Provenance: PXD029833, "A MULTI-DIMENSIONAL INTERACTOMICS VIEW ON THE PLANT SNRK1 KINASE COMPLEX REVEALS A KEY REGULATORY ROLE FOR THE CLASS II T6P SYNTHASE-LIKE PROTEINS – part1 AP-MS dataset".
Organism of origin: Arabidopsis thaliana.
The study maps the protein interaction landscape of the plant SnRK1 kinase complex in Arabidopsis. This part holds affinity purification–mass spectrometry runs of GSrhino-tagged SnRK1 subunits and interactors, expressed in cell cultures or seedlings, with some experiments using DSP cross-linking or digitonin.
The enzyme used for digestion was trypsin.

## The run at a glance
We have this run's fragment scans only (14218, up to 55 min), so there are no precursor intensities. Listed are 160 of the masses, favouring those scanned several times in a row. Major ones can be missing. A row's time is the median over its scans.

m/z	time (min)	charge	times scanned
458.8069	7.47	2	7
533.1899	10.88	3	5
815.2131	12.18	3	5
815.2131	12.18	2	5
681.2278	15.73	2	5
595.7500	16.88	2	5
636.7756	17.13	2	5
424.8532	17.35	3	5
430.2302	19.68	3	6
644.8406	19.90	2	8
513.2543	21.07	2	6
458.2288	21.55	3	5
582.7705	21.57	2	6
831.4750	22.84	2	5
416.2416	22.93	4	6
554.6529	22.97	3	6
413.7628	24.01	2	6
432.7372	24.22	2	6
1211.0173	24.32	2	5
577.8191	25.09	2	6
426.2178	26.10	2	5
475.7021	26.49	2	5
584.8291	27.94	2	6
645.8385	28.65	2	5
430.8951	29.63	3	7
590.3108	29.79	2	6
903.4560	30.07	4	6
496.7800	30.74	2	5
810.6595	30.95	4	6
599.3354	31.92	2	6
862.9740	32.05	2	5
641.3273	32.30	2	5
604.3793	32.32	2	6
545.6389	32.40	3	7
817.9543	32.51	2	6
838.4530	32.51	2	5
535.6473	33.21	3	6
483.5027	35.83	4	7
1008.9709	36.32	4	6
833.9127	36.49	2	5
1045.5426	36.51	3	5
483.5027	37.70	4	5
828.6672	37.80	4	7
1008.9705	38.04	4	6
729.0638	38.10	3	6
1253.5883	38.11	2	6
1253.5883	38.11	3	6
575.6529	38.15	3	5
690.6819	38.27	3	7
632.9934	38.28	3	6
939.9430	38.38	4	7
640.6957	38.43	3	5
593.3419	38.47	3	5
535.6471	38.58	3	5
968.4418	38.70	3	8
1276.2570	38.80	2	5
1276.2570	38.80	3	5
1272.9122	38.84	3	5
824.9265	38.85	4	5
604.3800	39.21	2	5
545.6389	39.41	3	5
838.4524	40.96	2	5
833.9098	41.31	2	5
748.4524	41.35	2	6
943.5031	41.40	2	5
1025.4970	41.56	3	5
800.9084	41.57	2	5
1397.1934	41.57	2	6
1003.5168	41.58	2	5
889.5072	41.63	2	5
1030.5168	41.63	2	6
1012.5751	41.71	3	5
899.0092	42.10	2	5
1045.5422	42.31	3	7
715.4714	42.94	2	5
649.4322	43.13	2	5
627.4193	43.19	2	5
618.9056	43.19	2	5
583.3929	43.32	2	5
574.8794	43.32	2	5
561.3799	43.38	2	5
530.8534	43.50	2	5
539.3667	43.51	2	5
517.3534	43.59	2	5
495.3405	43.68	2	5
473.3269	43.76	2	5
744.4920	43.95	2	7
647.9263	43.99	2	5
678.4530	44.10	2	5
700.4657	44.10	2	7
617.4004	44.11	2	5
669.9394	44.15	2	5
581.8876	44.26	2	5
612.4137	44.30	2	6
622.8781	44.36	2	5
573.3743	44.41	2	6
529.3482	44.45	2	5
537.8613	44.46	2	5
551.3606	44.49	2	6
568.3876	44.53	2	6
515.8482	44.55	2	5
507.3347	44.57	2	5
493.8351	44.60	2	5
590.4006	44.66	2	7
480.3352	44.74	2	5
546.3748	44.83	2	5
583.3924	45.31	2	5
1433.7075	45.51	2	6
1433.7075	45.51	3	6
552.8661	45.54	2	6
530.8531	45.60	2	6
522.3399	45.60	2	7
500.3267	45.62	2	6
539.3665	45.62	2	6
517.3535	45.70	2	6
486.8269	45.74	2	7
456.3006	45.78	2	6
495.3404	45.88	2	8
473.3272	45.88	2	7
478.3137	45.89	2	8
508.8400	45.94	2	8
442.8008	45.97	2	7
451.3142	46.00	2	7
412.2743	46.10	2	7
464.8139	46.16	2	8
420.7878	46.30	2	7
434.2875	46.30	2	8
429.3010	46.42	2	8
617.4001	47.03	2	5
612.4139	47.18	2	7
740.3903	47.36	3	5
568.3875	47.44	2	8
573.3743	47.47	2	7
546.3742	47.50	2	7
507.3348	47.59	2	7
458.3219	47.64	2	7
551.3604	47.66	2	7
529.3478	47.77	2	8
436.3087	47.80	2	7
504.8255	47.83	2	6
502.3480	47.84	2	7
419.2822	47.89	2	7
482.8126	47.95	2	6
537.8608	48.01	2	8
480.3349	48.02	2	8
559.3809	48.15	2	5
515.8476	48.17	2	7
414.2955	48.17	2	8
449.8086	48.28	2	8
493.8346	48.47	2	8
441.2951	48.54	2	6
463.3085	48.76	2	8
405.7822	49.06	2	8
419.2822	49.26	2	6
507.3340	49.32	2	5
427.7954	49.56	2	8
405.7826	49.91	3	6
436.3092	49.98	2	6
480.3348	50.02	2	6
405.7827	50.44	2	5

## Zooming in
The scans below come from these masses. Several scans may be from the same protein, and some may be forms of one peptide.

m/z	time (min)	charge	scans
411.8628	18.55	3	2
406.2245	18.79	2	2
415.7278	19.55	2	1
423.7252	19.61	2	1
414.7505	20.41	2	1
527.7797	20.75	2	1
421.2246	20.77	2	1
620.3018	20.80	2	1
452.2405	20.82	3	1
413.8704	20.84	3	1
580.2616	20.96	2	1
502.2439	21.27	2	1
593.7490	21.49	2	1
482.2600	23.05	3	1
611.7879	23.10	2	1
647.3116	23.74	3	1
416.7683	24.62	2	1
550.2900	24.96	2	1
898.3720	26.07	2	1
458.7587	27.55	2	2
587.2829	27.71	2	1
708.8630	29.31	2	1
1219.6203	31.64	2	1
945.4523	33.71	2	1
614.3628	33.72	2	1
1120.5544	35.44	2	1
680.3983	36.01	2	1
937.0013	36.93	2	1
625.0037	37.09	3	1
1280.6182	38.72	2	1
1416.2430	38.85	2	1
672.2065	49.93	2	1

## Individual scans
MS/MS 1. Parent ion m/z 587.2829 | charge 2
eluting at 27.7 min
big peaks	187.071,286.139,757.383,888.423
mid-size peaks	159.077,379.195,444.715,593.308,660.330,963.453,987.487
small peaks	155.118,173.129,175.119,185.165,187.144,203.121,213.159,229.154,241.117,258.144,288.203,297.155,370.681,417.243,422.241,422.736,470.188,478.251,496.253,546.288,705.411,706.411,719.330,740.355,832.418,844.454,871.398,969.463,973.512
Peak annotations:
| m/z | ion |
|---|---|
| 175.119 | y1+ |
| 288.203 | y2+ |
| 417.243 | y3+ |
| 546.288 | y4+ |
| 660.330 | y5+ |
| 757.383 | y6+ |
| 379.195 | y6++ |
| 888.423 | y7+ |
| 444.715 | y7++ |
| 987.487 | y8+ |
| 187.071 | b2+ |
| 286.139 | b3+ |
| 740.355 | y6-NH3+ |
| 370.681 | y6-NH3++ |
| 871.398 | y7-NH3+ |
| 159.077 | a2+ |
| 258.144 | a3+ |
| 470.188 | internal PNEE |
Rank 1: DAVMPNEELR (confidence 99%)

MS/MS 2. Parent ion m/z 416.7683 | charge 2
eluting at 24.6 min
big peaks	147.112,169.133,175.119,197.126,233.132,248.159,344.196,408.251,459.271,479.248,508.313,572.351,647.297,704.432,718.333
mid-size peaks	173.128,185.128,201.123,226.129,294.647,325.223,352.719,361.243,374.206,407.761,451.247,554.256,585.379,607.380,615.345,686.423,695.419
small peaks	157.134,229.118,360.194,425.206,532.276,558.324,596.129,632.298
Peak annotations:
| m/z | ion |
|---|---|
| 147.112 | y1+ |
| 248.159 | y2+ |
| 361.243 | y3+ |
| 508.313 | y4+ |
| 607.380 | y5+ |
| 704.432 | y6+ |
| 352.719 | y6++ |
| 325.223 | b3+ |
| 585.379 | b5+ |
| 686.423 | b6+ |
| 407.761 | parent-H2O++ |
| 408.251 | parent-NH3++ |
| 344.196 | internal PVF |
| 558.324 | internal PVFLT |
Rank 1: KPVFLTK (confidence 99%)

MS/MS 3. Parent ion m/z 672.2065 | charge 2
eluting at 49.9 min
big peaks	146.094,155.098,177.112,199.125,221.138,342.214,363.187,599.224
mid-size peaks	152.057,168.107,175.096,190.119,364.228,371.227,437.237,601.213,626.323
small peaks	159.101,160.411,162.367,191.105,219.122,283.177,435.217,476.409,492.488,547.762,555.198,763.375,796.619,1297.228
Peak annotations: none made
Rank 1: no confident match

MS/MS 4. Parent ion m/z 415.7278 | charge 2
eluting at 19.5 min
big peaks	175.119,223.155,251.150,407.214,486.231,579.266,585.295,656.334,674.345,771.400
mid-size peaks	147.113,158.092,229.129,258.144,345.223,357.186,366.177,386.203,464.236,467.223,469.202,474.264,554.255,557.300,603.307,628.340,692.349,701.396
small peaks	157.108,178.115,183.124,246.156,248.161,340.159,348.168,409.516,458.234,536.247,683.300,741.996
Peak annotations:
| m/z | ion |
|---|---|
| 175.119 | y1+ |
| 246.156 | y2+ |
| 345.223 | y3+ |
| 474.264 | y4+ |
| 603.307 | y5+ |
| 674.345 | y6+ |
| 357.186 | b3+ |
| 486.231 | b4+ |
| 585.295 | b5+ |
| 656.334 | b6+ |
| 157.108 | y1-H2O+ |
| 158.092 | y1-NH3+ |
| 229.129 | y2-NH3+ |
| 340.159 | b3-NH3+ |
| 469.202 | b4-NH3+ |
| 458.234 | a4+ |
| 557.300 | a5+ |
| 628.340 | a6+ |
| 407.214 | parent-NH3++ |
Rank 1: RAEEVAR (confidence 99%)

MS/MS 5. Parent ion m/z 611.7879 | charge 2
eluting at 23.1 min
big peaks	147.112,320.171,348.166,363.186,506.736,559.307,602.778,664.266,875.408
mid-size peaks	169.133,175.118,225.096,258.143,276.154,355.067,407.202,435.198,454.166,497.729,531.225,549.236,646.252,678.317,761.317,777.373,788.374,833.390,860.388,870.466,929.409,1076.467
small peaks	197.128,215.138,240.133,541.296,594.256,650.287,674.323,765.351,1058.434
Peak annotations:
| m/z | ion |
|---|---|
| 147.112 | y1+ |
| 276.154 | y2+ |
| 363.186 | y3+ |
| 559.307 | y5+ |
| 788.374 | y7+ |
| 875.408 | y8+ |
| 506.736 | y9++ |
| 348.166 | b3+ |
| 435.198 | b4+ |
| 549.236 | b5+ |
| 664.266 | b6+ |
| 761.317 | b7+ |
| 860.388 | b8+ |
| 1076.467 | b10+ |
| 258.143 | y2-H2O+ |
| 541.296 | y5-H2O+ |
| 497.729 | y9-H2O++ |
| 531.225 | b5-H2O+ |
| 646.252 | b6-H2O+ |
| 929.409 | b9-H2O+ |
| 320.171 | a3+ |
| 407.202 | a4+ |
| 602.778 | parent-H2O++ |
| 169.133 | internal PV-CO |
| 197.128 | internal PV |
| 225.096 | internal HS |
| 454.166 | internal HSND |
Rank 1: (pyro)-QVHSNDPVSEK (confidence 99%)

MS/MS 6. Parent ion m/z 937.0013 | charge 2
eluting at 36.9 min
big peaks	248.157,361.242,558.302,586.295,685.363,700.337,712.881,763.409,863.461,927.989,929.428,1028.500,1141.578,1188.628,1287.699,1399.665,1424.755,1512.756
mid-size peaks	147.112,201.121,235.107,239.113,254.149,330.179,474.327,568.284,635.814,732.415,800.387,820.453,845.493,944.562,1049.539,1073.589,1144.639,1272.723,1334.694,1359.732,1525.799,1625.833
Peak annotations:
| m/z | ion |
|---|---|
| 147.112 | y1+ |
| 248.157 | y2+ |
| 361.242 | y3+ |
| 474.327 | y4+ |
| 732.415 | y6+ |
| 845.493 | y7+ |
| 944.562 | y8+ |
| 1188.628 | y10+ |
| 1287.699 | y11+ |
| 1424.755 | y12+ |
| 712.881 | y12++ |
| 1525.799 | y13+ |
| 763.409 | y13++ |
| 863.461 | y15++ |
| 235.107 | b2+ |
| 586.295 | b5+ |
| 685.363 | b6+ |
| 800.387 | b7+ |
| 929.428 | b8+ |
| 1028.500 | b9+ |
| 1141.578 | b10+ |
| 635.814 | b11++ |
| 1399.665 | b12+ |
| 700.337 | b12++ |
| 1512.756 | b13+ |
| 1625.833 | b14+ |
| 330.179 | b3-H2O+ |
| 568.284 | b5-H2O+ |
| 558.302 | a5+ |
| 927.989 | parent-H2O++ |
| 201.121 | internal SL |
| 239.113 | internal TH |
Rank 1: FSLTHVDEVIEELLTK (confidence 99%)

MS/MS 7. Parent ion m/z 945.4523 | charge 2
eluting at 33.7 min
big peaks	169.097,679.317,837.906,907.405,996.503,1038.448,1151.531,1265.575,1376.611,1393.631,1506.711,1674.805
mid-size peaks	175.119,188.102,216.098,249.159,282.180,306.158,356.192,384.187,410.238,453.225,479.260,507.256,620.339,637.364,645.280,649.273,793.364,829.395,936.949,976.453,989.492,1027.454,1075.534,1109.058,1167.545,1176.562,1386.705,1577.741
Peak annotations:
| m/z | ion |
|---|---|
| 175.119 | y1+ |
| 306.158 | y2+ |
| 453.225 | y3+ |
| 679.317 | y5+ |
| 793.364 | y6+ |
| 907.405 | y7+ |
| 1038.448 | y8+ |
| 1151.531 | y9+ |
| 1265.575 | y10+ |
| 1393.631 | y11+ |
| 1506.711 | y12+ |
| 1577.741 | y13+ |
| 1674.805 | y14+ |
| 837.906 | y14++ |
| 216.098 | b2+ |
| 384.187 | b4+ |
| 1376.611 | y11-NH3+ |
| 829.395 | y14-NH3++ |
| 479.260 | b5-H2O+ |
| 188.102 | a2+ |
| 356.192 | a4+ |
| 169.097 | internal PA |
| 282.180 | internal PAI |
| 410.238 | internal PAIQ |
| 637.364 | internal PAIQNL |
Rank 1: NTPAIQNLMNNPEFMR (confidence 99%)

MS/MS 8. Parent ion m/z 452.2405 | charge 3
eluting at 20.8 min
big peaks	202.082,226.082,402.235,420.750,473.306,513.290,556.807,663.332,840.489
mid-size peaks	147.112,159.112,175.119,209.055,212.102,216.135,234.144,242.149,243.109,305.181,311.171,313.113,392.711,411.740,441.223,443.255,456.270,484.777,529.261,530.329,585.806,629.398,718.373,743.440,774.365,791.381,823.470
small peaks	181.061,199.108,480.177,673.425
Peak annotations:
| m/z | ion |
|---|---|
| 147.112 | y1+ |
| 234.144 | y2+ |
| 305.181 | y3+ |
| 402.235 | y4+ |
| 530.329 | y5+ |
| 629.398 | y6+ |
| 743.440 | y7+ |
| 840.489 | y8+ |
| 420.750 | y8++ |
| 456.270 | y9++ |
| 484.777 | y10++ |
| 513.290 | y11++ |
| 556.807 | y12++ |
| 243.109 | b2+ |
| 216.135 | y2-H2O+ |
| 823.470 | y8-NH3+ |
| 411.740 | y8-H2O++ |
| 226.082 | b2-NH3+ |
| 313.113 | b3-NH3+ |
| 202.082 | internal SGG |
| 212.102 | internal PN |
| 311.171 | internal PNV |
Rank 1: NQSGGAPNVKPASK (confidence 99%)

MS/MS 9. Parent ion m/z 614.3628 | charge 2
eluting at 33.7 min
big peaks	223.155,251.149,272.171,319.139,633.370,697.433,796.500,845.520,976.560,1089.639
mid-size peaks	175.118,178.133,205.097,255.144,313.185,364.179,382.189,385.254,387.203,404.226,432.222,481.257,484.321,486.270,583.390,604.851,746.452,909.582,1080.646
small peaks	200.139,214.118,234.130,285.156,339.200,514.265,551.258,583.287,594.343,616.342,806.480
Peak annotations:
| m/z | ion |
|---|---|
| 175.118 | y1+ |
| 272.171 | y2+ |
| 385.254 | y3+ |
| 484.321 | y4+ |
| 583.390 | y5+ |
| 697.433 | y6+ |
| 796.500 | y7+ |
| 909.582 | y8+ |
| 1080.646 | y10+ |
| 205.097 | b2+ |
| 319.139 | b3+ |
| 432.222 | b4+ |
| 255.144 | y2-NH3+ |
| 514.265 | b5-NH3+ |
| 404.226 | a4+ |
| 214.118 | internal VN |
| 285.156 | internal GNL |
| 313.185 | internal VNV |
Rank 1: FGNLVNVVIPR (confidence 99%)

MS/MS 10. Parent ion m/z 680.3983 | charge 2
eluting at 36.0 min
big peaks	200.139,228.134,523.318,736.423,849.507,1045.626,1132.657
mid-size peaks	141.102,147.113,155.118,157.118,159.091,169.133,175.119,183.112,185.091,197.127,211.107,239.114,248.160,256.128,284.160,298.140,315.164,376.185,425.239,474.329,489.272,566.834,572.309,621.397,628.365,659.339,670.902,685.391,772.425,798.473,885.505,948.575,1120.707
Peak annotations:
| m/z | ion |
|---|---|
| 147.113 | y1+ |
| 248.160 | y2+ |
| 474.329 | y4+ |
| 621.397 | y5+ |
| 736.423 | y6+ |
| 849.507 | y7+ |
| 948.575 | y8+ |
| 1045.626 | y9+ |
| 523.318 | y9++ |
| 1132.657 | y10+ |
| 566.834 | y10++ |
| 228.134 | b2+ |
| 315.164 | b3+ |
| 211.107 | b2-NH3+ |
| 298.140 | b3-NH3+ |
| 200.139 | a2+ |
| 169.133 | internal PV-CO |
| 185.091 | internal SP |
| 197.127 | internal PV |
| 284.160 | internal SPV |
| 376.185 | internal LDF |
| 425.239 | internal PVLD |
| 489.272 | internal LDFL |
| 572.309 | internal PVLDF |
| 685.391 | internal PVLDFL |
Rank 1: NISPVLDFLITK (confidence 99%)

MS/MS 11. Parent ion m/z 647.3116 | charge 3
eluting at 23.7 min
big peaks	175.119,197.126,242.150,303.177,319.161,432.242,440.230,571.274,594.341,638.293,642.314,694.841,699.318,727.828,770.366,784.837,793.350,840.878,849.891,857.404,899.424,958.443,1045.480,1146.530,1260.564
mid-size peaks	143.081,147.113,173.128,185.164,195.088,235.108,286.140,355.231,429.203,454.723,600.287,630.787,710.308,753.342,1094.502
Peak annotations:
| m/z | ion |
|---|---|
| 175.119 | y1+ |
| 303.177 | y2+ |
| 440.230 | y3+ |
| 571.274 | y4+ |
| 286.140 | y4++ |
| 642.314 | y5+ |
| 770.366 | y6+ |
| 857.404 | y7+ |
| 429.203 | y7++ |
| 958.443 | y8+ |
| 1045.480 | y9+ |
| 1146.530 | y10+ |
| 1260.564 | y11+ |
| 630.787 | y11++ |
| 699.318 | y12++ |
| 727.828 | y13++ |
| 793.350 | y14++ |
| 849.891 | y15++ |
| 899.424 | y16++ |
| 143.081 | b2+ |
| 242.150 | b3+ |
| 355.231 | b4+ |
| 753.342 | y6-NH3+ |
| 784.837 | y14-NH3++ |
| 840.878 | y15-H2O++ |
| 195.088 | internal GH |
Rank 1: AAVLMGHNTSTSQAMHQR (confidence 99%)

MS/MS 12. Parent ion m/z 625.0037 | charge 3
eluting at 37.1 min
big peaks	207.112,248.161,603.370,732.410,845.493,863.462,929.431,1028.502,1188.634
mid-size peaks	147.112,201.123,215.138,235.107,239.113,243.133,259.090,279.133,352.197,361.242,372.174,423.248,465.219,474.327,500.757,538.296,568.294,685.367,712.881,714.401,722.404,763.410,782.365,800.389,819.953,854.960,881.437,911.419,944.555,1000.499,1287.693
The same neutral mass as scan 6, in a different charge state and at about the same time. Shared peaks include that scan's y6+, y7+, y8+, y10+, y11+, y12++, y13++ and y15++.
Peak annotations:
| m/z | ion |
|---|---|
| 147.112 | y1+ |
| 248.161 | y2+ |
| 361.242 | y3+ |
| 474.327 | y4+ |
| 603.370 | y5+ |
| 732.410 | y6+ |
| 845.493 | y7+ |
| 423.248 | y7++ |
| 944.555 | y8+ |
| 1188.634 | y10+ |
| 1287.693 | y11+ |
| 712.881 | y12++ |
| 763.410 | y13++ |
| 819.953 | y14++ |
| 863.462 | y15++ |
| 235.107 | b2+ |
| 685.367 | b6+ |
| 800.389 | b7+ |
| 929.431 | b8+ |
| 465.219 | b8++ |
| 1028.502 | b9+ |
| 714.401 | y6-H2O+ |
| 911.419 | b8-H2O+ |
| 207.112 | a2+ |
| 1000.499 | a9+ |
| 201.123 | internal SL |
| 215.138 | internal LT |
| 239.113 | internal TH |
| 243.133 | internal IE |
| 259.090 | internal EE |
| 352.197 | internal LTH |
| 372.174 | internal IEE |
Rank 1: FSLTHVDEVIEELLTK (confidence 99%)

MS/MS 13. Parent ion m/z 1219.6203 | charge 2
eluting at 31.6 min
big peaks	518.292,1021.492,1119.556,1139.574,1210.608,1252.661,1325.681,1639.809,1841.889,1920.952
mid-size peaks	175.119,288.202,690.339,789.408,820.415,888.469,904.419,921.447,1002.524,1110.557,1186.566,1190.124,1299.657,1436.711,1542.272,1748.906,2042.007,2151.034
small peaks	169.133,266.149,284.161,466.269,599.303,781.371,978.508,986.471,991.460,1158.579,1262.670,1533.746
Peak annotations:
| m/z | ion |
|---|---|
| 175.119 | y1+ |
| 288.202 | y2+ |
| 518.292 | y4+ |
| 690.339 | y6+ |
| 789.408 | y7+ |
| 888.469 | y8+ |
| 1002.524 | y9+ |
| 1139.574 | y10+ |
| 1252.661 | y11+ |
| 1639.809 | y14+ |
| 820.415 | y14++ |
| 1841.889 | y16+ |
| 921.447 | y16++ |
| 2042.007 | y18+ |
| 1021.492 | y18++ |
| 1119.556 | y20++ |
| 1186.566 | b11+ |
| 1299.657 | b12+ |
| 1436.711 | b13+ |
| 1748.906 | b16+ |
| 1920.952 | b18+ |
| 2151.034 | b20+ |
| 1110.557 | y20-H2O++ |
| 466.269 | b5-H2O+ |
| 1533.746 | b14-NH3+ |
| 1158.579 | a11+ |
| 1210.608 | parent-H2O++ |
| 266.149 | internal PVS-H2O |
| 284.161 | internal PVS |
| 599.303 | internal PVSLSD |
Rank 1: SLPVSLSDSHYLHNVVGDTEIR (confidence 99%)

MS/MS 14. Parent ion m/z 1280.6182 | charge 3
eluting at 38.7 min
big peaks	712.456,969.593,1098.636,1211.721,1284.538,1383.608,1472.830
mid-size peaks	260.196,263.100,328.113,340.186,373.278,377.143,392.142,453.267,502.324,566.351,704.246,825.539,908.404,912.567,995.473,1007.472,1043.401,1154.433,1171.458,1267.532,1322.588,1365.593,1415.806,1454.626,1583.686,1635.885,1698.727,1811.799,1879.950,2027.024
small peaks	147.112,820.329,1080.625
Peak annotations:
| m/z | ion |
|---|---|
| 147.112 | y1+ |
| 260.196 | y2+ |
| 373.278 | y3+ |
| 502.324 | y4+ |
| 712.456 | y6+ |
| 825.539 | y7+ |
| 912.567 | y8+ |
| 969.593 | y9+ |
| 1098.636 | y10+ |
| 1211.721 | y11+ |
| 1415.806 | y13+ |
| 1472.830 | y14+ |
| 1635.885 | y15+ |
| 1879.950 | y17+ |
| 2027.024 | y18+ |
| 377.143 | b4+ |
| 704.246 | b7+ |
| 1043.401 | b10+ |
| 1171.458 | b11+ |
| 1284.538 | b12+ |
| 1383.608 | b13+ |
| 1583.686 | b15+ |
| 1698.727 | b16+ |
| 1811.799 | b17+ |
| 1080.625 | y10-H2O+ |
| 1154.433 | b11-NH3+ |
| 1365.593 | b13-H2O+ |
| 263.100 | internal FD |
| 328.113 | internal DPD |
| 340.186 | internal PIE |
| 392.142 | internal FDE |
| 453.267 | internal IPIE |
| 566.351 | internal PIEIL |
Rank 1: GGFDPDDPNQQIVAEDIFDEYGGFLEGSIPIEILK with an M+2 precursor (confidence 50%); or GGFDPDDPNQQIVAEDIFDEYGGFLEGSIPIELLK with an M+2 precursor (confidence 50%)
Mass alone cannot separate the I and L versions.

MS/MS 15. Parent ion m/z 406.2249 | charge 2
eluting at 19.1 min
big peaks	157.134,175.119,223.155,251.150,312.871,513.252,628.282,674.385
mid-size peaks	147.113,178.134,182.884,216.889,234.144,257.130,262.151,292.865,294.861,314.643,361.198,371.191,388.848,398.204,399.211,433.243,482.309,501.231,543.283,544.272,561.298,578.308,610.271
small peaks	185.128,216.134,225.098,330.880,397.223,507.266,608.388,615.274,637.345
Peak annotations:
| m/z | ion |
|---|---|
| 147.113 | y1+ |
| 234.144 | y2+ |
| 433.243 | y5+ |
| 561.298 | y6+ |
| 674.385 | y7+ |
| 251.150 | b2+ |
| 507.266 | b5+ |
| 578.308 | b6+ |
| 216.134 | y2-H2O+ |
| 543.283 | y6-H2O+ |
| 544.272 | y6-NH3+ |
| 361.198 | b3-H2O+ |
| 223.155 | a2+ |
| 397.223 | parent-H2O++ |
Rank 1: HIQAGASK (confidence 95%)

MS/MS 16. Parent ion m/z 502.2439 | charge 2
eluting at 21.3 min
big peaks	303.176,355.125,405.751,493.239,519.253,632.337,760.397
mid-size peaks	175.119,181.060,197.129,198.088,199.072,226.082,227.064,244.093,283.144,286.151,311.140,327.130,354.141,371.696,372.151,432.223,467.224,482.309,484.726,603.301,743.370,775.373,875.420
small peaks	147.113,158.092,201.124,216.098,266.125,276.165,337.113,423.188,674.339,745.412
Peak annotations:
| m/z | ion |
|---|---|
| 175.119 | y1+ |
| 303.176 | y2+ |
| 432.223 | y3+ |
| 519.253 | y4+ |
| 632.337 | y5+ |
| 760.397 | y6+ |
| 875.420 | y7+ |
| 244.093 | b2+ |
| 372.151 | b3+ |
| 158.092 | y1-NH3+ |
| 286.151 | y2-NH3+ |
| 743.370 | y6-NH3+ |
| 371.696 | y6-H2O++ |
| 226.082 | b2-H2O+ |
| 227.064 | b2-NH3+ |
| 354.141 | b3-H2O+ |
| 355.125 | b3-NH3+ |
| 467.224 | b4-H2O+ |
| 216.098 | a2+ |
| 493.239 | parent-H2O++ |
| 201.124 | internal IS |
Rank 1: QDQISEQR (confidence 99%)

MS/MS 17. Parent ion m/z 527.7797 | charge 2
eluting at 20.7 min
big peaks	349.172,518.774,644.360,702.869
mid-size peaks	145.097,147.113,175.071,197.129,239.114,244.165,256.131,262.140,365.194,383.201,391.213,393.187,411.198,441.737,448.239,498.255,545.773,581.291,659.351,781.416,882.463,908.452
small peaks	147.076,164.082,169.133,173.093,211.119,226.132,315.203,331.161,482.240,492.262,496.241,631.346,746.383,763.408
Peak annotations:
| m/z | ion |
|---|---|
| 147.113 | y1+ |
| 262.140 | y2+ |
| 349.172 | y3+ |
| 448.239 | y4+ |
| 644.360 | y6+ |
| 781.416 | y7+ |
| 391.213 | y7++ |
| 882.463 | y8+ |
| 441.737 | y8++ |
| 492.262 | y9++ |
| 173.093 | b2+ |
| 411.198 | b4+ |
| 908.452 | b9+ |
| 331.161 | y3-H2O+ |
| 763.408 | y7-H2O+ |
| 256.131 | b3-H2O+ |
| 393.187 | b4-H2O+ |
| 145.097 | a2+ |
| 383.201 | a4+ |
| 518.774 | parent-H2O++ |
| 169.133 | internal PV-CO |
| 197.129 | internal PV |
| 211.119 | internal TH-CO |
| 239.114 | internal TH |
| 498.255 | internal PVVSD |
Rank 1: ATTHPVVSDK (confidence 99%)

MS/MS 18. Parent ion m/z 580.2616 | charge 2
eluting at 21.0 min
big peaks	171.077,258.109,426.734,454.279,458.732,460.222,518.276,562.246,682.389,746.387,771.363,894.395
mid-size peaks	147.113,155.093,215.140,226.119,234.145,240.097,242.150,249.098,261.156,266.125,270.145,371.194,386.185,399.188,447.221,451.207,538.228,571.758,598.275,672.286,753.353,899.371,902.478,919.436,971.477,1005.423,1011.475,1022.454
Peak annotations:
| m/z | ion |
|---|---|
| 147.113 | y1+ |
| 261.156 | y2+ |
| 447.221 | y4+ |
| 562.246 | y5+ |
| 894.395 | y8+ |
| 1022.454 | y9+ |
| 266.125 | b2+ |
| 451.207 | b4+ |
| 598.275 | b5+ |
| 899.371 | b8+ |
| 1005.423 | y9-NH3+ |
| 249.098 | b2-NH3+ |
Rank 1: HQNAFN(deam)GENK (confidence 99%)

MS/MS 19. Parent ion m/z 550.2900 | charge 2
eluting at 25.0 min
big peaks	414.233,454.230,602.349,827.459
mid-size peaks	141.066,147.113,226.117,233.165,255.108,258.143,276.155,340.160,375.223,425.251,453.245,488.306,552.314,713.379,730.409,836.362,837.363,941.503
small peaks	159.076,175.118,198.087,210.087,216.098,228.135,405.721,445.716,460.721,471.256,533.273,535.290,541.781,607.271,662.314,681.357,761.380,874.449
Peak annotations:
| m/z | ion |
|---|---|
| 147.113 | y1+ |
| 276.155 | y2+ |
| 375.223 | y3+ |
| 488.306 | y4+ |
| 602.349 | y5+ |
| 730.409 | y6+ |
| 827.459 | y7+ |
| 414.233 | y7++ |
| 941.503 | y8+ |
| 471.256 | y8++ |
| 159.076 | b2+ |
| 258.143 | y2-H2O+ |
| 713.379 | y6-NH3+ |
| 405.721 | y7-NH3++ |
| 141.066 | b2-H2O+ |
| 255.108 | b3-H2O+ |
| 541.781 | parent-NH3++ |
| 198.087 | internal TN-H2O |
| 216.098 | internal TN |
| 226.117 | internal PQ |
| 228.135 | internal NL |
| 340.160 | internal NPQ |
| 453.245 | internal PQNL |
| 552.314 | internal PQNLV |
| 681.357 | internal PQNLVE |
Rank 1: GTNPQNLVEK (confidence 99%)

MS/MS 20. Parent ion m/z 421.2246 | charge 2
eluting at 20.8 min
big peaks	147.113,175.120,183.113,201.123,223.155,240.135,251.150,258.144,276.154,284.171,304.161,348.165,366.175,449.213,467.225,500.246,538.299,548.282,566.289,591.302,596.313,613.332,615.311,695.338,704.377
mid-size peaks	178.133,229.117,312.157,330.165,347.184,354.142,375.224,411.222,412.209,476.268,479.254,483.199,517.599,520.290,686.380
Peak annotations:
| m/z | ion |
|---|---|
| 147.113 | y1+ |
| 276.154 | y2+ |
| 375.224 | y3+ |
| 476.268 | y4+ |
| 591.302 | y5+ |
| 704.377 | y6+ |
| 251.150 | b2+ |
| 366.175 | b3+ |
| 467.225 | b4+ |
| 566.289 | b5+ |
| 695.338 | b6+ |
| 258.144 | y2-H2O+ |
| 686.380 | y6-H2O+ |
| 348.165 | b3-H2O+ |
| 449.213 | b4-H2O+ |
| 548.282 | b5-H2O+ |
| 223.155 | a2+ |
| 538.299 | a5+ |
| 183.113 | internal TV-H2O |
| 201.123 | internal TV |
| 229.117 | internal LD |
| 312.157 | internal LDT-H2O |
| 330.165 | internal LDT |
Rank 1: HLDTVEK (confidence 99%)

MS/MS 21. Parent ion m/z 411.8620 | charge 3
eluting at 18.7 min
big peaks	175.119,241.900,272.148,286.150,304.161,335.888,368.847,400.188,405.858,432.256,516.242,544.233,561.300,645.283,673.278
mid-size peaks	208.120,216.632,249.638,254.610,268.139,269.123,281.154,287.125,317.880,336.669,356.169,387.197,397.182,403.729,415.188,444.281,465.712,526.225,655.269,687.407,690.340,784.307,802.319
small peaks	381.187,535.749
Peak annotations:
| m/z | ion |
|---|---|
| 175.119 | y1+ |
| 304.161 | y2+ |
| 432.256 | y3+ |
| 216.632 | y3++ |
| 561.300 | y4+ |
| 281.154 | y4++ |
| 690.340 | y5+ |
| 368.847 | y8+++ |
| 286.150 | b2+ |
| 415.188 | b3+ |
| 544.233 | b4+ |
| 673.278 | b5+ |
| 802.319 | b6+ |
| 465.712 | b7++ |
| 208.120 | y3-NH3++ |
| 272.148 | y4-H2O++ |
| 336.669 | y5-H2O++ |
| 268.139 | b2-H2O+ |
| 269.123 | b2-NH3+ |
| 397.182 | b3-H2O+ |
| 526.225 | b4-H2O+ |
| 655.269 | b5-H2O+ |
| 784.307 | b6-H2O+ |
| 387.197 | a3+ |
| 516.242 | a4+ |
| 645.283 | a5+ |
| 405.858 | parent-H2O+++ |
Rank 1: EREEEEKER (confidence 90%)

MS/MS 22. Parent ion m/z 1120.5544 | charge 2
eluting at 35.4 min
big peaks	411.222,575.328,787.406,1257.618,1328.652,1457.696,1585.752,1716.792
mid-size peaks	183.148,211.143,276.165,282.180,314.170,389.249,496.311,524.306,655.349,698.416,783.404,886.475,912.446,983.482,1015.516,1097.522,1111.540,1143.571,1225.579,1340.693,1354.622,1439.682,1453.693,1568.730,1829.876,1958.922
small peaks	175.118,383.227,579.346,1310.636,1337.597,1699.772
Peak annotations:
| m/z | ion |
|---|---|
| 175.118 | y1+ |
| 276.165 | y2+ |
| 389.249 | y3+ |
| 575.328 | y4+ |
| 787.406 | y6+ |
| 886.475 | y7+ |
| 1015.516 | y8+ |
| 1143.571 | y9+ |
| 1257.618 | y10+ |
| 1328.652 | y11+ |
| 1457.696 | y12+ |
| 1585.752 | y13+ |
| 1716.792 | y14+ |
| 1829.876 | y15+ |
| 1958.922 | y16+ |
| 211.143 | b2+ |
| 282.180 | b3+ |
| 411.222 | b4+ |
| 524.306 | b5+ |
| 655.349 | b6+ |
| 783.404 | b7+ |
| 912.446 | b8+ |
| 983.482 | b9+ |
| 1097.522 | b10+ |
| 1225.579 | b11+ |
| 1354.622 | b12+ |
| 1453.693 | b13+ |
| 1310.636 | y11-H2O+ |
| 1439.682 | y12-H2O+ |
| 1568.730 | y13-NH3+ |
| 1699.772 | y14-NH3+ |
| 1337.597 | b12-NH3+ |
| 183.148 | a2+ |
| 383.227 | a4+ |
| 496.311 | a5+ |
| 1111.540 | parent-H2O++ |
| 314.170 | internal LAE |
Rank 1: PLAELMQEANQEVPDWLTR (confidence 99%)

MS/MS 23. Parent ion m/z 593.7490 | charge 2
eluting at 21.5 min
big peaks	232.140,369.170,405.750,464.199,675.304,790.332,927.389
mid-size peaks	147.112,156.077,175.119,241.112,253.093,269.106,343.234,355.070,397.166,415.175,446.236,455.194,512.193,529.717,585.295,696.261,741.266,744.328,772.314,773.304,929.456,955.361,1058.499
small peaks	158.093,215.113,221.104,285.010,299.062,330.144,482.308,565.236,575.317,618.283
Peak annotations:
| m/z | ion |
|---|---|
| 175.119 | y1+ |
| 232.140 | y2+ |
| 446.236 | y4+ |
| 618.283 | y6+ |
| 675.304 | y7+ |
| 790.332 | y8+ |
| 927.389 | y9+ |
| 464.199 | y9++ |
| 529.717 | y10++ |
| 565.236 | y11++ |
| 397.166 | b4+ |
| 512.193 | b5+ |
| 741.266 | b8+ |
| 955.361 | b10+ |
| 158.093 | y1-NH3+ |
| 215.113 | y2-NH3+ |
| 330.144 | y3-NH3+ |
| 772.314 | y8-H2O+ |
| 773.304 | y8-NH3+ |
| 455.194 | y9-H2O++ |
| 369.170 | a4+ |
| 241.112 | internal MH-CO |
| 253.093 | internal HN(deam) |
| 269.106 | internal MH |
Rank 1: GAMHN(deam)GGDVDGR (confidence 99%)

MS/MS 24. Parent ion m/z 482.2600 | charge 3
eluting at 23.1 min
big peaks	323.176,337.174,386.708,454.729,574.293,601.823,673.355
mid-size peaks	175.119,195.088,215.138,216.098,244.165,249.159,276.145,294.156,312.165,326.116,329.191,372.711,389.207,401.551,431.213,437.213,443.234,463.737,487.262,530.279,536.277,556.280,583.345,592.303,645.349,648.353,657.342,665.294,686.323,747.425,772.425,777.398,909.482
Peak annotations:
| m/z | ion |
|---|---|
| 175.119 | y1+ |
| 329.191 | y3+ |
| 487.262 | y5+ |
| 574.293 | y6+ |
| 909.482 | y9+ |
| 601.823 | y12++ |
| 401.551 | y12+++ |
| 437.213 | b4+ |
| 536.277 | b5+ |
| 337.174 | b6++ |
| 386.708 | b7++ |
| 312.165 | y3-NH3+ |
| 556.280 | y6-H2O+ |
| 657.342 | y13-H2O++ |
| 215.138 | a2+ |
| 195.088 | internal HG |
| 294.156 | internal HGV |
| 431.213 | internal HGVH |
Rank 1: LEHGVHVVSGTPGR (confidence 99%)

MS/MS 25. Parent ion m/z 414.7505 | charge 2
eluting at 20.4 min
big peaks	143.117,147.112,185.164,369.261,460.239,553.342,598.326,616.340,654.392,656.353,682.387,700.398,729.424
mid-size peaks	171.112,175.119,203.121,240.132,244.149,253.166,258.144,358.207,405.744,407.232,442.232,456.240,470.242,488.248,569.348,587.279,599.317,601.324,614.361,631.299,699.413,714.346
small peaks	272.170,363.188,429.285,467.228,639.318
Peak annotations:
| m/z | ion |
|---|---|
| 147.112 | y1+ |
| 363.188 | y3+ |
| 460.239 | y4+ |
| 616.340 | y5+ |
| 729.424 | y6+ |
| 369.261 | b3+ |
| 553.342 | b5+ |
| 682.387 | b6+ |
| 258.144 | y2-H2O+ |
| 442.232 | y4-H2O+ |
| 598.326 | y5-H2O+ |
| 599.317 | y5-NH3+ |
| 185.164 | a2+ |
| 654.392 | a6+ |
| 405.744 | parent-H2O++ |
Rank 1: VIRPSEK (confidence 99%)

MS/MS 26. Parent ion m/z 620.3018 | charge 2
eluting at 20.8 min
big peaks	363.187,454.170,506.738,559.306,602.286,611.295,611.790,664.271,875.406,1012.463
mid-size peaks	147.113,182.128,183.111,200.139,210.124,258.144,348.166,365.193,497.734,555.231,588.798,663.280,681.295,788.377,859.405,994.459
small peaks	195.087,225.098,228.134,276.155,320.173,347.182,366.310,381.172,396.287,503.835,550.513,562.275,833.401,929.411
Against scan 5, this peptide measures about 17.03 Da heavier. Shared peaks include that scan's y1+, y2+, y3+, y5+, y7+, y8+ and y9++. Shifted by that mass: scan 5's b3+ to 365.193, b6+ to 681.295.
Peak annotations:
| m/z | ion |
|---|---|
| 147.113 | y1+ |
| 276.155 | y2+ |
| 363.187 | y3+ |
| 559.306 | y5+ |
| 788.377 | y7+ |
| 875.406 | y8+ |
| 1012.463 | y9+ |
| 506.738 | y9++ |
| 228.134 | b2+ |
| 365.193 | b3+ |
| 681.295 | b6+ |
| 258.144 | y2-H2O+ |
| 994.459 | y9-H2O+ |
| 497.734 | y9-H2O++ |
| 210.124 | b2-H2O+ |
| 347.182 | b3-H2O+ |
| 348.166 | b3-NH3+ |
| 663.280 | b6-H2O+ |
| 664.271 | b6-NH3+ |
| 859.405 | b8-H2O+ |
| 200.139 | a2+ |
| 611.295 | parent-H2O++ |
| 611.790 | parent-NH3++ |
| 225.098 | internal HS |
| 454.170 | internal HSND |
Rank 1: QVHSNDPVSEK (confidence 99%)

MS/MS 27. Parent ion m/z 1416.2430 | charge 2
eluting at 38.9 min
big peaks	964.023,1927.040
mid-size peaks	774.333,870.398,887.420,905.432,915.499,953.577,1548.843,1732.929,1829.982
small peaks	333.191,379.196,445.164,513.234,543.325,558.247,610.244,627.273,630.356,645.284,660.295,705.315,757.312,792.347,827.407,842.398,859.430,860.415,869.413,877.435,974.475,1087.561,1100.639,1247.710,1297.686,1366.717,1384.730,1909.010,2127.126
Peak annotations:
| m/z | ion |
|---|---|
| 333.191 | y2+ |
| 543.325 | y4+ |
| 630.356 | y5+ |
| 953.577 | y8+ |
| 1100.639 | y9+ |
| 1247.710 | y10+ |
| 1548.843 | y13+ |
| 1732.929 | y15+ |
| 1829.982 | y16+ |
| 915.499 | y16++ |
| 1927.040 | y17+ |
| 964.023 | y17++ |
| 705.315 | b7+ |
| 792.347 | b8+ |
| 905.432 | b9+ |
| 1909.010 | y17-H2O+ |
| 774.333 | b8-H2O+ |
| 887.420 | b9-H2O+ |
| 877.435 | a9+ |
| 379.196 | internal PPPS |
Rank 1: FLGGSNESLPPPSPGFFFPLLSPLWK (confidence 90%)

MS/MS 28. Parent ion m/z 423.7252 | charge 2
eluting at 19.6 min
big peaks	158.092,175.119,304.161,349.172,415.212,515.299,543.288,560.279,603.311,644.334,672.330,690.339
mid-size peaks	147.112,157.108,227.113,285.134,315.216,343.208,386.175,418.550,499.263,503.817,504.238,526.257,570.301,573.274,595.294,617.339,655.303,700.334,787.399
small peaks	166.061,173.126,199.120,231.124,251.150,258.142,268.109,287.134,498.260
Peak annotations:
| m/z | ion |
|---|---|
| 175.119 | y1+ |
| 304.161 | y2+ |
| 504.238 | y4+ |
| 603.311 | y5+ |
| 690.339 | y6+ |
| 343.208 | b3+ |
| 543.288 | b5+ |
| 672.330 | b6+ |
| 157.108 | y1-H2O+ |
| 158.092 | y1-NH3+ |
| 287.134 | y2-NH3+ |
| 227.113 | b2-NH3+ |
| 526.257 | b5-NH3+ |
| 655.303 | b6-NH3+ |
| 315.216 | a3+ |
| 644.334 | a6+ |
| 415.212 | parent-NH3++ |
| 258.142 | internal SVA |
Rank 1: RSVAEER (confidence 99%)

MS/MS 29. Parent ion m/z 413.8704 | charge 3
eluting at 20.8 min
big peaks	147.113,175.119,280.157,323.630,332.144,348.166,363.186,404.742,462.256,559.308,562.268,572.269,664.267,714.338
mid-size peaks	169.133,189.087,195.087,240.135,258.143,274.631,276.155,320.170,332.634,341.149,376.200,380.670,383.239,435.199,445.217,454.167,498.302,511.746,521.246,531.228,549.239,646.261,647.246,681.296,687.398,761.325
Same neutral mass as scan 26, at another charge and at about the same time. Shared peaks include that scan's b6+, y1+, y2+, y3+ and y5+.
Peak annotations:
| m/z | ion |
|---|---|
| 147.113 | y1+ |
| 276.155 | y2+ |
| 363.186 | y3+ |
| 462.256 | y4+ |
| 559.308 | y5+ |
| 280.157 | y5++ |
| 681.296 | b6+ |
| 341.149 | b6++ |
| 258.143 | y2-H2O+ |
| 348.166 | b3-NH3+ |
| 435.199 | b4-NH3+ |
| 549.239 | b5-NH3+ |
| 274.631 | b5-H2O++ |
| 664.267 | b6-NH3+ |
| 332.144 | b6-H2O++ |
| 332.634 | b6-NH3++ |
| 761.325 | b7-NH3+ |
| 380.670 | b7-H2O++ |
| 454.167 | internal HSND |
Rank 1: QVHSNDPVSEK (confidence 99%)

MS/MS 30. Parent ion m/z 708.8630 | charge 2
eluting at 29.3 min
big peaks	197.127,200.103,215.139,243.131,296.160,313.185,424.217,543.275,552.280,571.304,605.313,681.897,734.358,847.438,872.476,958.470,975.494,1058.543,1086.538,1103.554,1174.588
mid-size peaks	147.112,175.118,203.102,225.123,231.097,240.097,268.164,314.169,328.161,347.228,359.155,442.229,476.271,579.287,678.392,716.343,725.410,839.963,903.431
Peak annotations:
| m/z | ion |
|---|---|
| 147.112 | y1+ |
| 347.228 | y3+ |
| 476.271 | y4+ |
| 605.313 | y5+ |
| 734.358 | y6+ |
| 847.438 | y7+ |
| 424.217 | y7++ |
| 975.494 | y8+ |
| 1103.554 | y9+ |
| 552.280 | y9++ |
| 1174.588 | y10+ |
| 243.131 | b2+ |
| 314.169 | b3+ |
| 442.229 | b4+ |
| 716.343 | y6-H2O+ |
| 958.470 | y8-NH3+ |
| 1086.538 | y9-NH3+ |
| 543.275 | y9-H2O++ |
| 579.287 | y10-NH3++ |
| 225.123 | b2-H2O+ |
| 296.160 | b3-H2O+ |
| 215.139 | a2+ |
| 200.103 | internal AQ |
| 203.102 | internal ET-CO |
| 231.097 | internal ET |
| 313.185 | internal LAQ |
| 328.161 | internal AQQ |
Rank 1: ELAQQIEEETVK (confidence 99%)

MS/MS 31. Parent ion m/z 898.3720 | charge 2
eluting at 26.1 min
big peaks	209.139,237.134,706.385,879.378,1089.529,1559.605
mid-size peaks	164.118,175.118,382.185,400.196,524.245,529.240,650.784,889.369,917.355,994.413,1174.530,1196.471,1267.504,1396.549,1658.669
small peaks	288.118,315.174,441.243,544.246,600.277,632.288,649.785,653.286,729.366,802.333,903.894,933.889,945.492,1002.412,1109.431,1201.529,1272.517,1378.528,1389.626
Peak annotations:
| m/z | ion |
|---|---|
| 175.118 | y1+ |
| 524.245 | y4+ |
| 653.286 | y5+ |
| 879.378 | y7+ |
| 994.413 | y8+ |
| 1109.431 | y9+ |
| 1196.471 | y10+ |
| 1267.504 | y11+ |
| 1396.549 | y12+ |
| 1559.605 | y13+ |
| 1658.669 | y14+ |
| 237.134 | b2+ |
| 400.196 | b3+ |
| 529.240 | b4+ |
| 600.277 | b5+ |
| 802.333 | b7+ |
| 917.355 | b8+ |
| 1378.528 | y12-H2O+ |
| 382.185 | b3-H2O+ |
| 209.139 | a2+ |
| 889.369 | parent-H2O++ |
| 288.118 | internal EAS |
Rank 1: HVYEASDDPEEFSDR (confidence 99%)

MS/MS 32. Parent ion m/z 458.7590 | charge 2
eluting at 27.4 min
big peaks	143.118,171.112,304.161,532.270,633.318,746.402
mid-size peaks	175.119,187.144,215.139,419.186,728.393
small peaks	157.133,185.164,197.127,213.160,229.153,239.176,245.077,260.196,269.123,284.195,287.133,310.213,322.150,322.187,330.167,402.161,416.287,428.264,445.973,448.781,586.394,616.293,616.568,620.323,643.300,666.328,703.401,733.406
Peak annotations:
| m/z | ion |
|---|---|
| 175.119 | y1+ |
| 304.161 | y2+ |
| 633.318 | y5+ |
| 746.402 | y6+ |
| 171.112 | b2+ |
| 284.195 | b3+ |
| 287.133 | y2-NH3+ |
| 616.293 | y5-NH3+ |
| 728.393 | y6-H2O+ |
| 143.118 | a2+ |
| 330.167 | internal ISE |
Rank 1: VAISELER (confidence 45%); or VALSEIER (confidence 45%)
Mass alone cannot separate the I and L versions.

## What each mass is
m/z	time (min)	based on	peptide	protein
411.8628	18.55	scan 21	EREEEEKER	MGN6.19
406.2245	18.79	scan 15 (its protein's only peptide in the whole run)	HIQAGASK	GAPB (rests on one peptide)
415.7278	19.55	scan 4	RAEEVAR	At4g19190
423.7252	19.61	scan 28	RSVAEER	RPL15A (or a close relative)
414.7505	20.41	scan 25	VIRPSEK	RH21
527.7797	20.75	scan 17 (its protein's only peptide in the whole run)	ATTHPVVSDK	DJ1A (rests on one peptide)
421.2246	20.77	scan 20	HLDTVEK	FIPS5
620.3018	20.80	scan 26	QVHSNDPVSEK	At4g19190
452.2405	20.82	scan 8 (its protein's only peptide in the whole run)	NQSGGAPNVKPASK	APUM23 (rests on one peptide)
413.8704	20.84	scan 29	QVHSNDPVSEK	At4g19190
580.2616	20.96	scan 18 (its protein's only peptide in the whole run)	HQNAFN(deam)GENK	RBP47C' (or a close relative) (rests on one peptide)
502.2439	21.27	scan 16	QDQISEQR	RH21
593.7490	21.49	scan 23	GAMHN(deam)GGDVDGR	CPSF100
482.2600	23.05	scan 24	LEHGVHVVSGTPGR	EIF4A3
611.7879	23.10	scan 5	(pyro)-QVHSNDPVSEK	At4g19190
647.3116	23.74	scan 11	AAVLMGHNTSTSQAMHQR	AHL13
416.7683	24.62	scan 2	KPVFLTK	RH21 (or a close relative)
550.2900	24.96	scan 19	GTNPQNLVEK	PRP38
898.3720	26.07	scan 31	HVYEASDDPEEFSDR	At4g19190
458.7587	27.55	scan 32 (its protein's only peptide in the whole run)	VAISELER (I or L uncertain)	hypothetical protein (A0A7G2F972) (rests on one peptide)
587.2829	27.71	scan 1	DAVMPNEELR	At4g19190
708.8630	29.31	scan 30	ELAQQIEEETVK	RH21
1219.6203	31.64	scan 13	SLPVSLSDSHYLHNVVGDTEIR	MED19A
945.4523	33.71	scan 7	NTPAIQNLMNNPEFMR	DSK2A (or a close relative)
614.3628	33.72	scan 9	FGNLVNVVIPR	U2AF65B
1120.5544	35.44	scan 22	PLAELMQEANQEVPDWLTR	RH52
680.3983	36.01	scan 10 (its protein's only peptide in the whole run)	NISPVLDFLITK	Uncharacterized protein F14F8_60 (Q9LFV8) (rests on one peptide)
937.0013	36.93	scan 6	FSLTHVDEVIEELLTK	PRP38
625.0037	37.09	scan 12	FSLTHVDEVIEELLTK	PRP38
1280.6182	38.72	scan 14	GGFDPDDPNQQIVAEDIFDEYGGFLEGSIPIEILK with an M+2 precursor (I or L uncertain)	At4g19190
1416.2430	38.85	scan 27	FLGGSNESLPPPSPGFFFPLLSPLWK	VQ domain-containing protein (A0A178UU33)
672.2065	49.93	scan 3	unknown	-

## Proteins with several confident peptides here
- Scans 1, 4, 5, 14, 26, 29 and 31: 5 peptides of Uncharacterized zinc finger CCHC domain-containing protein At4g19190 (At4g19190, Q8VZ67). These scans cover residues 72-78, 232-241, 276-310, 463-473 and 536-550 of its 595 residues.
- Scans 2, 16, 25 and 30: 4 peptides of DEAD-box ATP-dependent RNA helicase 21 (RH21, P93008). These scans cover residues 24-30, 42-49, 177-183 and 400-411 of its 733 residues. 1 of the peptides could also come from a close relative.
- Scans 6, 12 and 19: 2 peptides of Pre-mRNA-splicing factor 38 (PRP38, Q8LB54). These scans cover residues 14-23 and 139-154 of its 355 residues.